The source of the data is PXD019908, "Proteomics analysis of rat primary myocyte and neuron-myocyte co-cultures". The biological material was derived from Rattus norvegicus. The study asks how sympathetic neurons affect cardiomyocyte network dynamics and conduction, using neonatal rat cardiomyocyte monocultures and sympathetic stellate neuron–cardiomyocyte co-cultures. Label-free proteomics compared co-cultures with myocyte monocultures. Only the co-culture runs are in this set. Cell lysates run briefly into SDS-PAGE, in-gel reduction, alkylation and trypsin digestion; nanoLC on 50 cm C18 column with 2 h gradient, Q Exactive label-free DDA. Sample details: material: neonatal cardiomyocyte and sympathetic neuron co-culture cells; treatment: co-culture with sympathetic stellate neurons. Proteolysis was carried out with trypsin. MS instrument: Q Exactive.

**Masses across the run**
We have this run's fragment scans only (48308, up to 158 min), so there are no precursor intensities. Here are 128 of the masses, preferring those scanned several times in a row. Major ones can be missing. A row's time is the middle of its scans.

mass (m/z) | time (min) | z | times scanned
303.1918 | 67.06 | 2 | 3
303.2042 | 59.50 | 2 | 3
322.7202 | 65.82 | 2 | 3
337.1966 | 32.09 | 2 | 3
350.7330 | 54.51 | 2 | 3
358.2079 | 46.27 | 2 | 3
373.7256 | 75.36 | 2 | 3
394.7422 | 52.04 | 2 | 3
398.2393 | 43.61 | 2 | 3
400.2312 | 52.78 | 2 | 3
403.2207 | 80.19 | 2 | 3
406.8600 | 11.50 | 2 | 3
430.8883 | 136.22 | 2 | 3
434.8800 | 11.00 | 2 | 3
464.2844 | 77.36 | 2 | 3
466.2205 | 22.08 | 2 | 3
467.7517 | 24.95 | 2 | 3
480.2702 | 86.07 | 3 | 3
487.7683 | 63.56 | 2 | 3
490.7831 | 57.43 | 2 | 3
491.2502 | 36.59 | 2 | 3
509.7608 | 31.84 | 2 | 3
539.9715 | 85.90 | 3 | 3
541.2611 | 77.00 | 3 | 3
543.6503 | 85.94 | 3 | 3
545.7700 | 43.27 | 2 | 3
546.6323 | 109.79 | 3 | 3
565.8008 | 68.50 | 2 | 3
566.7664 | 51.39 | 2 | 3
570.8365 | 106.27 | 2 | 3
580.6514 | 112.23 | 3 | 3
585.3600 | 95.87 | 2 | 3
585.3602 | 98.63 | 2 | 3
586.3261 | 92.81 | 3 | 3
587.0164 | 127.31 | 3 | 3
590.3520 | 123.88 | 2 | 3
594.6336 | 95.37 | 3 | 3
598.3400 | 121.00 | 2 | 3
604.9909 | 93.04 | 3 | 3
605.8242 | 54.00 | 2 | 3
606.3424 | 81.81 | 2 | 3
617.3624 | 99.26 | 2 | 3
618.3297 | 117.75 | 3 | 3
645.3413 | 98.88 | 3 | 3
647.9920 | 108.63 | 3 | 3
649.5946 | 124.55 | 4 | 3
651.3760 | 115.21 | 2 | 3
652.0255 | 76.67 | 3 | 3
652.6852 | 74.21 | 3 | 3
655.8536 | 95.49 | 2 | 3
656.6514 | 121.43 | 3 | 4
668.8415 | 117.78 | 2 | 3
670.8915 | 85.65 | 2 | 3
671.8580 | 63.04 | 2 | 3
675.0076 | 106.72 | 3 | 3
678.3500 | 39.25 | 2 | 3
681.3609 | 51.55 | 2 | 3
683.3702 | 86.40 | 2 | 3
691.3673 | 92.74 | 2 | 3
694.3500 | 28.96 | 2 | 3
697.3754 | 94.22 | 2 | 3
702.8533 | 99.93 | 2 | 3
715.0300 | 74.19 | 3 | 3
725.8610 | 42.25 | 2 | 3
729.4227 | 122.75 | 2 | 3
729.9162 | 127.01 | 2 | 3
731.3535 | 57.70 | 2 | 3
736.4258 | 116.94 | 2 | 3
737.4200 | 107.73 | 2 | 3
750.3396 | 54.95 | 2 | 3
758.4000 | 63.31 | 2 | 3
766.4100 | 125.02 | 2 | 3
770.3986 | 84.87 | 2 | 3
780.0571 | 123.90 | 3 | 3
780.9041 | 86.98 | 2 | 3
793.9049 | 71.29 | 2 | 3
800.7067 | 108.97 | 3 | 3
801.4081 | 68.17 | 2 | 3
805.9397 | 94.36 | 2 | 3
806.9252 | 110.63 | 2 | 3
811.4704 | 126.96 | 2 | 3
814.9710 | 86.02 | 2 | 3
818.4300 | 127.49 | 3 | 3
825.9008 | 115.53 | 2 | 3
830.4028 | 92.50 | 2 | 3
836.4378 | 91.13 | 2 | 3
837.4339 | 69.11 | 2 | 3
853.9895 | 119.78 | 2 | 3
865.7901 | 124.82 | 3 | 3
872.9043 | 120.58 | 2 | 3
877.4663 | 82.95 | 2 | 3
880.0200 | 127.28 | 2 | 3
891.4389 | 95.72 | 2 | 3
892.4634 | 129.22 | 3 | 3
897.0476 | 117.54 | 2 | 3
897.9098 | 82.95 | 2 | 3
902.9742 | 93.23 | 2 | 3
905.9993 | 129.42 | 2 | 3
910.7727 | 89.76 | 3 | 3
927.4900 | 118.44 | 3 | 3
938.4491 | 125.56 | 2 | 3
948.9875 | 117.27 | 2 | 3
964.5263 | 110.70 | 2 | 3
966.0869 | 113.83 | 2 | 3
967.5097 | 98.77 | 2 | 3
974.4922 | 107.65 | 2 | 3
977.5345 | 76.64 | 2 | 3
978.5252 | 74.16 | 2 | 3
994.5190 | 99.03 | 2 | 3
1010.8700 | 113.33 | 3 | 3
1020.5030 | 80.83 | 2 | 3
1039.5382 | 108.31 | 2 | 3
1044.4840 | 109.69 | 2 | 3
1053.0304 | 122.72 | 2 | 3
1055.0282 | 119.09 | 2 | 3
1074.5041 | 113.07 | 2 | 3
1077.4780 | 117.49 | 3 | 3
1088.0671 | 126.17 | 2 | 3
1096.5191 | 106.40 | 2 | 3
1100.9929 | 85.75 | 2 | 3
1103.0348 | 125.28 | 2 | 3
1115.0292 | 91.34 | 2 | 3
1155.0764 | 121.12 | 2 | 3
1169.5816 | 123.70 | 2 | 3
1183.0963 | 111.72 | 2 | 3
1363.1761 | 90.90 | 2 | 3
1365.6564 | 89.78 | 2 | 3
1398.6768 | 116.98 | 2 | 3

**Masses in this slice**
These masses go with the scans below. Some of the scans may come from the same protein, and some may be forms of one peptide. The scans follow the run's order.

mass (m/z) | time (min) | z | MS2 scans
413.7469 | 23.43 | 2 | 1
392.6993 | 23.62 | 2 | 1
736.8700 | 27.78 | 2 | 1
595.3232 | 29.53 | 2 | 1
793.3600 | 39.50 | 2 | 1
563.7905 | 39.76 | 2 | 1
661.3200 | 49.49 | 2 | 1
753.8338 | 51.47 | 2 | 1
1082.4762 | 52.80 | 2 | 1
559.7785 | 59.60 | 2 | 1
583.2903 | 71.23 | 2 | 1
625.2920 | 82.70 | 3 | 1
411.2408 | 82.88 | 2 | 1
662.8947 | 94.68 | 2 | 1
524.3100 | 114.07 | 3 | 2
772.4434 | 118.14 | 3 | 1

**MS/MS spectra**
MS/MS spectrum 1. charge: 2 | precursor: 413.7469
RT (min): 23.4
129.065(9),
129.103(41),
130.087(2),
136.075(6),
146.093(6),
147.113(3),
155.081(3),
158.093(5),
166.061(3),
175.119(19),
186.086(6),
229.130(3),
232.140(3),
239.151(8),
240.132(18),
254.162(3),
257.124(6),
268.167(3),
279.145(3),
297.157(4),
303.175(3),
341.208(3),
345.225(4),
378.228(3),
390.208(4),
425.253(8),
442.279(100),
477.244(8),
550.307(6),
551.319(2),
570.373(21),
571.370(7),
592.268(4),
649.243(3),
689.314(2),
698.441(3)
Annotated peaks: 175.119 = y1 +R, 345.225 = y3 +GL, 442.279 = y4 +P, 570.373 = y5 +K, 698.441 = y6 +Q, 378.228 = y7^2 +G, 129.065 = b2 +AG, 257.124 = b3 +Q, 158.093 = y1-NH3, 425.253 = y4-NH3, 341.208 = y6-NH3^2, 229.130 = a3, 155.081 = internal-PG, 186.086 = internal-GQ, 268.167 = internal-PGL
Peptide call: AGQKPGLR [firm, 99%]
From: Vitamin K-dependent gamma-carboxylase (Ggcx, O88496)

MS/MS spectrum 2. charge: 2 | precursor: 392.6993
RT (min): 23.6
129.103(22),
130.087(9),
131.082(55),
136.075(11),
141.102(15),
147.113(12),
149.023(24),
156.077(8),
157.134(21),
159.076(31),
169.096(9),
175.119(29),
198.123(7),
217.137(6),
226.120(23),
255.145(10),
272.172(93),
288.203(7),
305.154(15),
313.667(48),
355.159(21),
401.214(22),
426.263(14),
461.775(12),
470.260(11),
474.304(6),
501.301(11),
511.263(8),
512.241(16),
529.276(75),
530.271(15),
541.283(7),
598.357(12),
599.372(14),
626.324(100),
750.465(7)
Annotated peaks: 175.119 = y1 +R, 272.172 = y2 +P, 401.214 = y3 +E, 529.276 = y4 +Q, 626.324 = y5 +P, 313.667 = y5^2, 159.076 = b2 +GT, 255.145 = y2-NH3, 511.263 = y4-H2O, 512.241 = y4-NH3, 305.154 = y5-NH3^2, 131.082 = a2, 198.123 = internal-PQ-CO, 226.120 = internal-PQ, 355.159 = internal-PQE
Peptide call: GTPQEPR [firm, 99%]
From: Glutaredoxin-3 (Glrx3, Q9JLZ1)

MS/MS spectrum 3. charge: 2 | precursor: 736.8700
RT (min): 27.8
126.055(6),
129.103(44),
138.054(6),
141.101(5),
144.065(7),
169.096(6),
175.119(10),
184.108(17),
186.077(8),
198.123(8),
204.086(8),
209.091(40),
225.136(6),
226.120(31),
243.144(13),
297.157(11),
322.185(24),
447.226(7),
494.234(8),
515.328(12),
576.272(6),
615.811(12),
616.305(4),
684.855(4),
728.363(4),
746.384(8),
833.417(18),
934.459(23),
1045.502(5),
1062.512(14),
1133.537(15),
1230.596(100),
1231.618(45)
Annotated peaks: 175.119 = y1 +R, 447.226 = y4 +QGS, 576.272 = y5 +E, 746.384 = y7 +GL, 833.417 = y8 +S, 934.459 = y9 +T, 1062.512 = y10 +Q, 1133.537 = y11 +A, 1230.596 = y12 +P, 615.811 = y12^2, 243.144 = b2 +NK, 1045.502 = y10-NH3, 225.136 = b2-H2O, 226.120 = b2-NH3, 322.185 = b3-H2O, 728.363 = precursor-NH3^2, 141.101 = internal-PA-CO, 169.096 = internal-PA, 297.157 = internal-PAQ
Peptide call: NKPAQTSGLEQGSR [good, 90%]
From: Vitamin K-dependent gamma-carboxylase (Ggcx, O88496)

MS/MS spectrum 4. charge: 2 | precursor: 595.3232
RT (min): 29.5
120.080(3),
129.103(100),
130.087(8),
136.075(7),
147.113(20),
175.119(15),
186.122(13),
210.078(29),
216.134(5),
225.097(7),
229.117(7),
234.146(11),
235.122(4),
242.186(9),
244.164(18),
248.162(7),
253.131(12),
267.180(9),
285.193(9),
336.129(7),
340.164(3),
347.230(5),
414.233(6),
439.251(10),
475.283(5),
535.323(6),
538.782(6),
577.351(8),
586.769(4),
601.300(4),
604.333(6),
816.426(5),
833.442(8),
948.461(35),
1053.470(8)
Annotated peaks: 147.113 = y1 +K, 234.146 = y2 +S, 347.230 = y3 +L, 475.283 = y4 +Q, 604.333 = y5 +E, 833.442 = y7 +TQ, 948.461 = y8 +D, 538.782 = y9^2 +K, 242.186 = b2 +LK, 129.103 = y1-H2O, 130.087 = y1-NH3, 216.134 = y2-H2O, 816.426 = y7-NH3
Peptide call: LKDTQEQLSK [firm, 99%]
From: Rho-associated protein kinase 2 (Rock2, Q62868)

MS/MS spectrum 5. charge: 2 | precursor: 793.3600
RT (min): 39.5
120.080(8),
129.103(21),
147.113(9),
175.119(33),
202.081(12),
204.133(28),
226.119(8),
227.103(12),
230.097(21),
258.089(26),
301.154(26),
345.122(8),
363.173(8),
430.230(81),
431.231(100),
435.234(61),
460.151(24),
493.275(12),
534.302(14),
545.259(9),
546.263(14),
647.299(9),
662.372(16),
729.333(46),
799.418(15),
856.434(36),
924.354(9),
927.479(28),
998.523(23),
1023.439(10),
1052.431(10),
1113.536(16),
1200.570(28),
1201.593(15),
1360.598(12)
Annotated peaks: 175.119 = y1 +R, 435.234 = y3 +PY, 534.302 = y4 +V, 662.372 = y5 +Q, 799.418 = y6 +H, 856.434 = y7 +G, 927.479 = y8 +A, 998.523 = y9 +A, 1113.536 = y10 +D, 1200.570 = y11 +S, 1360.598 = y12 +C[Carbamidomethyl], 729.333 = y13^2 +P, 226.119 = b3 +GAP, 924.354 = b10, 1052.431 = b11 +Q, 230.097 = internal-PC[Carbamidomethyl]-CO, 258.089 = internal-PC[Carbamidomethyl], 345.122 = internal-PC[Carbamidomethyl]S, 460.151 = internal-PC[Carbamidomethyl]SD
Peptide call: GAPC[Carbamidomethyl]SDAAGHQVPYR [firm, 99%]
From: Di-N-acetylchitobiase (Ctbs, Q01460)

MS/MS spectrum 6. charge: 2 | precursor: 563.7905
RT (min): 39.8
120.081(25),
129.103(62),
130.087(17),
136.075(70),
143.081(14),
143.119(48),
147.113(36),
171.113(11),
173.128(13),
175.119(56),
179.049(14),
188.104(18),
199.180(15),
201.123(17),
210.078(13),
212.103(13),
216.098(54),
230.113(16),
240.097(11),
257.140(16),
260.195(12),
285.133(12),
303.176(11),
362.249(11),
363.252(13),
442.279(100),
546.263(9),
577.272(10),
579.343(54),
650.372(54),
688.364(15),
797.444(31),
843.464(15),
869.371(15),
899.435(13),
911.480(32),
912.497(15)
Annotated peaks: 175.119 = y1 +R, 442.279 = y4 +PAV, 579.343 = y5 +H, 650.372 = y6 +A, 797.444 = y7 +F, 911.480 = y8 +N, 216.098 = b2 +NT, 188.104 = a2, 143.119 = internal-AV-CO, 171.113 = internal-AV, 120.081 = imm F
Peptide call: NTNFAHPAVR [firm, 99%]
From: Small ribosomal subunit protein mS29 (Dap3, A6J6B2)

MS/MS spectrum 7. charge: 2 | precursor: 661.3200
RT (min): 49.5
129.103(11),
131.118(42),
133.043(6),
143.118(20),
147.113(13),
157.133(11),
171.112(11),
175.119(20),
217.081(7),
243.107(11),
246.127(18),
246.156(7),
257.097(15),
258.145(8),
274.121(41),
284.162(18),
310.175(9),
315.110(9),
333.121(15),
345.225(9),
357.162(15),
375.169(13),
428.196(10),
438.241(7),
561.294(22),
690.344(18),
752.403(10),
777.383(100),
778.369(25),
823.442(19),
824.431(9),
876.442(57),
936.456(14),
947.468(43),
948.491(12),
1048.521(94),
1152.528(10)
Annotated peaks: 175.119 = y1 +R, 246.156 = y2 +A, 345.225 = y3 +V, 561.294 = y5 +SE, 690.344 = y6 +E, 777.383 = y7 +S, 876.442 = y8 +V, 947.468 = y9 +A, 1048.521 = y10 +T, 274.121 = b2 +LC[Carbamidomethyl], 375.169 = b3 +T, 357.162 = b3-H2O, 428.196 = b4-H2O, 246.127 = a2, 143.118 = internal-AV-CO, 171.112 = internal-AV, 217.081 = internal-SE, 258.145 = internal-AVS, 315.110 = internal-C[Carbamidomethyl]TA-H2O, 333.121 = internal-C[Carbamidomethyl]TA, 133.043 = imm C(cam)
Peptide call: LC[Carbamidomethyl]TAVSESEVAR [good, 90%]
From: Mitochondrial-processing peptidase subunit beta (Pmpcb, Q03346)

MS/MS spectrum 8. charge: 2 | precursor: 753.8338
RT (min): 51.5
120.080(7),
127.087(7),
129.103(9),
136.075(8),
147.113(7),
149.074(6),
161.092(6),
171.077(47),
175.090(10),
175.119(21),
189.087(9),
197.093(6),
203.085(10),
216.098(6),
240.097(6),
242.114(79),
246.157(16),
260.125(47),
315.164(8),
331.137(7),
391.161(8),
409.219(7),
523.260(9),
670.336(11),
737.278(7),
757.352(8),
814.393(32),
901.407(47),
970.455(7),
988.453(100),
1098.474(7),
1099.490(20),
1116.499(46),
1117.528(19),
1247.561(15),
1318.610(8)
Annotated peaks: 175.119 = y1 +R, 246.157 = y2 +A, 409.219 = y3 +Y, 523.260 = y4 +N, 670.336 = y5 +F, 757.352 = y6 +S, 814.393 = y7 +G, 901.407 = y8 +S, 988.453 = y9 +S, 1116.499 = y10 +Q, 1247.561 = y11 +M, 1318.610 = y12 +A, 189.087 = b2 +ST, 260.125 = b3 +A, 391.161 = b4 +M, 970.455 = y9-H2O, 1099.490 = y10-NH3, 171.077 = b2-H2O, 242.114 = b3-H2O, 161.092 = a2, 175.090 = internal-AM-CO, 203.085 = internal-AM, 216.098 = internal-QS, 120.080 = imm F, 136.075 = imm Y
Peptide call: STAMQSSGSFNYAR [firm, 99%]
From: Palladin, cytoskeletal associated protein (Palld, A0A8I6ADX4)

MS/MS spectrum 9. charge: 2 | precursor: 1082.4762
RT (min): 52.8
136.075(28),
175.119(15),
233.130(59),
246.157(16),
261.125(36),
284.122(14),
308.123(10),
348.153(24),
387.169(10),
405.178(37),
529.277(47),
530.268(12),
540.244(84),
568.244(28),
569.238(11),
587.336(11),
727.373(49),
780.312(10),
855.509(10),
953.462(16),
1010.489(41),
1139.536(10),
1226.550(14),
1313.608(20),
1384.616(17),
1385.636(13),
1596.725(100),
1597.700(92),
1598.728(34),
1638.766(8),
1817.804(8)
Annotated peaks: 175.119 = y1 +R, 246.157 = y2 +A, 529.277 = y5 +PGE, 727.373 = y7 +PT, 953.462 = y9 +PE, 1010.489 = y10 +G, 1139.536 = y11 +E, 1226.550 = y12 +S, 1313.608 = y13 +S, 1384.616 = y14 +A, 1596.725 = y16 +PD, 261.125 = b2 +PY, 348.153 = b3 +S, 405.178 = b4 +G, 568.244 = b5 +Y, 780.312 = b7 +PD, 387.169 = b4-H2O, 233.130 = a2, 540.244 = a5, 284.122 = internal-PDA, 308.123 = internal-YSG, 136.075 = imm Y
Peptide call: PYSGYPDASSEGPEPTPGEAR [firm, 99%]
From: Caveolae-associated protein 1 (Cavin1, P85125)

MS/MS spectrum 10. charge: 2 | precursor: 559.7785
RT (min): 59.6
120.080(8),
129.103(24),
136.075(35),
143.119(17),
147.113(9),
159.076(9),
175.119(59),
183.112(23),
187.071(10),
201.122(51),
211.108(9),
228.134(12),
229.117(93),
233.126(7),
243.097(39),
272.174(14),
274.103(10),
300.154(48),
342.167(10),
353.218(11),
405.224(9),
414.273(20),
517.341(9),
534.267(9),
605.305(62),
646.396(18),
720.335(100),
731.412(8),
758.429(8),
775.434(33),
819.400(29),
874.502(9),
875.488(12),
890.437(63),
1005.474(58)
Annotated peaks: 175.119 = y1 +R, 405.224 = y3 +MV, 534.267 = y4 +E, 605.305 = y5 +A, 720.335 = y6 +D, 819.400 = y7 +V, 890.437 = y8 +A, 1005.474 = y9 +D, 229.117 = b2 +ID, 300.154 = b3 +A, 211.108 = b2-H2O, 201.122 = a2, 159.076 = internal-DA-CO, 187.071 = internal-DA
Peptide call: IDAVDAEMVR [firm, 99%]
From: Mitochondrial-processing peptidase subunit beta (Pmpcb, Q03346)

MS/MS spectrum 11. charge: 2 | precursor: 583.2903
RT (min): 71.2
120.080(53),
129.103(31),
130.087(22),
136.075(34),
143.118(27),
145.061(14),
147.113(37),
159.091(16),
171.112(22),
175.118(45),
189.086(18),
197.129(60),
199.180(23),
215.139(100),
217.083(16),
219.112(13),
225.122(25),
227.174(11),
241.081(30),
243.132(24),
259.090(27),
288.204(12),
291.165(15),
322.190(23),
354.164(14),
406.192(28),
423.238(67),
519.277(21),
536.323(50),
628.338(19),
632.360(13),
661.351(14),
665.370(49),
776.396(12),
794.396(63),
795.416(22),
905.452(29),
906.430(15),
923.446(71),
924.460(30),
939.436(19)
Annotated peaks: 175.118 = y1 +R, 322.190 = y2 +F, 423.238 = y3 +T, 536.323 = y4 +I, 665.370 = y5 +E, 794.396 = y6 +E, 923.446 = y7 +E, 243.132 = b2 +EL, 776.396 = y6-H2O, 905.452 = y7-H2O, 906.430 = y7-NH3, 225.122 = b2-H2O, 354.164 = b3-H2O, 215.139 = a2, 120.080 = imm F
Peptide call: ELEEEITFR [firm, 99%]
From: Rho-associated protein kinase 2 (Rock2, Q62868)

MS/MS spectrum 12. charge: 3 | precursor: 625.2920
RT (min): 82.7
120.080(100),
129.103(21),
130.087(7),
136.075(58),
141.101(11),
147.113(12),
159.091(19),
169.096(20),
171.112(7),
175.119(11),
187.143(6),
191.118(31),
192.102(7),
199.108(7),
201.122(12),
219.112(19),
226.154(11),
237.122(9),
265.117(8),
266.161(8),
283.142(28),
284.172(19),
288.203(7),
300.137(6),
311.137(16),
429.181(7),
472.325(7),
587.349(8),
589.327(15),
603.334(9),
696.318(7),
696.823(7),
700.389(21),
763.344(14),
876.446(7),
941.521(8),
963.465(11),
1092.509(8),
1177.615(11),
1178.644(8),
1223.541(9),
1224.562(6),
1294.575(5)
Annotated peaks: 147.113 = y1 +K, 284.172 = y2 +H, 603.334 = y5 +GYV, 763.344 = y6 +C[Carbamidomethyl], 876.446 = y7 +L, 963.465 = y8 +S, 1092.509 = y9 +E, 1223.541 = y10 +M, 1294.575 = y11 +A, 696.318 = y12^2 +P, 219.112 = b2 +FA, 129.103 = y1-H2O, 130.087 = y1-NH3, 266.161 = y2-H2O, 191.118 = a2, 141.101 = internal-PA-CO, 169.096 = internal-PA, 171.112 = internal-TP-CO, 199.108 = internal-TP, 201.122 = internal-SL, 237.122 = internal-YT-CO, 265.117 = internal-YT, 300.137 = internal-PAM, 429.181 = internal-PAME, 120.080 = imm F, 136.075 = imm Y, 696.823 = y12^2 13C
Peptide call: FAYTPAMESLC[Carbamidomethyl]GYVHK [firm, 99%]
From: Metalloproteinase inhibitor 1 (Timp1, P30120)

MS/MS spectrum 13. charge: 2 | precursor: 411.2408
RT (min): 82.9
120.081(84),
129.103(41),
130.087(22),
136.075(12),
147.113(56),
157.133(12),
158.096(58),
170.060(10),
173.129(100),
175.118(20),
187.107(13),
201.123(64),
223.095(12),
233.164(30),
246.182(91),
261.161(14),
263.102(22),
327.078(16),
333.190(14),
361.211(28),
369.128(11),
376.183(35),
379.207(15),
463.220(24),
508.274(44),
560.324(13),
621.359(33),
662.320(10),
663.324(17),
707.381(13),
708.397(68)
Annotated peaks: 147.113 = y1 +K, 246.182 = y2 +V, 361.211 = y3 +D, 508.274 = y4 +F, 621.359 = y5 +I, 708.397 = y6 +S, 201.123 = b2 +LS, 129.103 = y1-H2O, 130.087 = y1-NH3, 173.129 = a2, 233.164 = internal-IF-CO, 261.161 = internal-IF, 263.102 = internal-FD, 463.220 = internal-SIFD, 120.081 = imm F
Peptide call: LSIFDVK [firm, 99%]
From: Small ribosomal subunit protein mS31 (Mrps31, B0BN56)

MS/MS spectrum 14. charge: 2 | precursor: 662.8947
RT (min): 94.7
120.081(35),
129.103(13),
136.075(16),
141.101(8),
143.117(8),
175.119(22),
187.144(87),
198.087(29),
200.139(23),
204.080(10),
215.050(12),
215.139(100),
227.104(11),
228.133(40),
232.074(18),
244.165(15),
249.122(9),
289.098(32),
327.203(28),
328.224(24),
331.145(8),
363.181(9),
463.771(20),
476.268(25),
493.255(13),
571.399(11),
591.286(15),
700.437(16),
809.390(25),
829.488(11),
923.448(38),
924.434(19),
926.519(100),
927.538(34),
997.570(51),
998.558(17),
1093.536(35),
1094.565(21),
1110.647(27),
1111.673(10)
Annotated peaks: 175.119 = y1 +R, 571.399 = y5, 700.437 = y6 +E, 829.488 = y7 +E, 926.519 = y8 +P, 463.771 = y8^2, 997.570 = y9 +A, 1110.647 = y10 +I, 215.139 = b2 +TL, 328.224 = b3 +I, 187.144 = a2, 227.104 = internal-PE
Peptide call: TLIAPEELALVR [firm, 99%]
From: Small ribosomal subunit protein mS29 (Dap3, A6J6B2)
Another precursor seems to contribute: AC[Carbamidomethyl]GLNFADLMGR, 2+, precursor 662.81. Ions: 232.074 = b2, 289.098 = b3, 363.181 = y3, 476.268 = y4, 923.448 = y8

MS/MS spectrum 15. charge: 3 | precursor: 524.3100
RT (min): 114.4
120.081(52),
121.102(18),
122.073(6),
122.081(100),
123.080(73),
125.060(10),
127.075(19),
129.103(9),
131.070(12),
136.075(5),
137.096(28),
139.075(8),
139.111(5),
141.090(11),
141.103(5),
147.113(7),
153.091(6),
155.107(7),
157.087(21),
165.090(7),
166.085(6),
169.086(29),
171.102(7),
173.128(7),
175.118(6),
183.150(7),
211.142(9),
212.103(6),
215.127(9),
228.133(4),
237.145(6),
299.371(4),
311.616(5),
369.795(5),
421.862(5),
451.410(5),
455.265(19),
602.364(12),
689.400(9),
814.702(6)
Annotated peaks: 175.118 = y1 +R, 602.364 = y5, 228.133 = b2 +VQ, 455.265 = b4 +LN, 689.400 = b13-H2O^2
Peptide call: VQLNTANVKTTKPR with an M+1 precursor [speculative, 35%] / LALSLGVDIISSVQR [speculative, 10%]
More than one peptide fits the precursor and some of the fragments.
From: Small ribosomal subunit protein mS31 (Mrps31, B0BN56), if the peptide is right

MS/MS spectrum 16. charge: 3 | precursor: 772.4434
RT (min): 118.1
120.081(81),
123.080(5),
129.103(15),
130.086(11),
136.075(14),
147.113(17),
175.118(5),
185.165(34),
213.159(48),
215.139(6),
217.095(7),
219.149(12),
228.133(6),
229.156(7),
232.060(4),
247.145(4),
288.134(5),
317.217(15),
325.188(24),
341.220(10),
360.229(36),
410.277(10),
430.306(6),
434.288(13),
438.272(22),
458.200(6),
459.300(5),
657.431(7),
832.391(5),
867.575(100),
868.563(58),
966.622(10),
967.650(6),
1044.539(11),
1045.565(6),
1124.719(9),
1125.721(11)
Annotated peaks: 147.113 = y1 +K, 317.217 = y3 +GL, 430.306 = y4 +I, 657.431 = y6 +NL, 867.575 = y8 +PL, 434.288 = y8^2, 966.622 = y9 +V, 1124.719 = y11 +SA, 213.159 = b2 +VI, 360.229 = b3 +F, 459.300 = b4 +V, 1044.539 = b11, 129.103 = y1-H2O, 130.086 = y1-NH3, 185.165 = a2, 219.149 = internal-FV-CO, 228.133 = internal-VQ, 247.145 = internal-FV, 325.188 = internal-PLN, 341.220 = internal-LNL, 438.272 = internal-PLNL, 120.081 = imm F, 1125.721 = y11 13C
Peptide call: VIFVQGGGTGQFSAVPLNLIGLK [firm, 99%]
From: Phosphoserine aminotransferase (Psat1, A0A0G2KAC0)

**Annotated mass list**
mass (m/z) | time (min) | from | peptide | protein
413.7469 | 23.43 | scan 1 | AGQKPGLR | Ggcx
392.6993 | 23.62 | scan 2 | GTPQEPR | Glrx3
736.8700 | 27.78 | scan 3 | NKPAQTSGLEQGSR | Ggcx
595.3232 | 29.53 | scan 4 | LKDTQEQLSK | Rock2
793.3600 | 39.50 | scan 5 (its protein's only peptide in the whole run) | GAPC[Carbamidomethyl]SDAAGHQVPYR | Ctbs (rests on one peptide)
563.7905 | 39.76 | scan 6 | NTNFAHPAVR | Dap3
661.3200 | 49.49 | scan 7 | LC[Carbamidomethyl]TAVSESEVAR | Pmpcb
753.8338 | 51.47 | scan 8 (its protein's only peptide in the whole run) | STAMQSSGSFNYAR | Palld (rests on one peptide)
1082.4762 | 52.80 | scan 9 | PYSGYPDASSEGPEPTPGEAR | Cavin1
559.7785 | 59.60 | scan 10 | IDAVDAEMVR | Pmpcb
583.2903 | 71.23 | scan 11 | ELEEEITFR | Rock2
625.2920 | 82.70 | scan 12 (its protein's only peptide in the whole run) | FAYTPAMESLC[Carbamidomethyl]GYVHK | Timp1 (rests on one peptide)
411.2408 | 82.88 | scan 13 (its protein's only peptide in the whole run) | LSIFDVK | Mrps31 (rests on one peptide)
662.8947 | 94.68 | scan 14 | TLIAPEELALVR | Dap3
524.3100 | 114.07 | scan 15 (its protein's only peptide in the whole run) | VQLNTANVKTTKPR with an M+1 precursor (only a guess) | Mrps31, if the peptide is right (rests on one peptide)
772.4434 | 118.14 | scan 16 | VIFVQGGGTGQFSAVPLNLIGLK | Psat1

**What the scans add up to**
- Scans 1 and 3: 2 peptides of Vitamin K-dependent gamma-carboxylase (Ggcx, O88496). These scans cover residues 20-33 and 352-359 of its 758 residues.
- Scans 4 and 11: 2 peptides of Rho-associated protein kinase 2 (Rock2, Q62868). These scans cover residues 483-491 and 996-1005 of its 1388 residues.
- Scans 6 and 14: 2 peptides of Small ribosomal subunit protein mS29 (Dap3, A6J6B2). These scans cover residues 112-121 and 278-289 of its 396 residues.
- Scans 7 and 10: 2 peptides of Mitochondrial-processing peptidase subunit beta (Pmpcb, Q03346). These scans cover residues 388-399 and 442-451 of its 489 residues.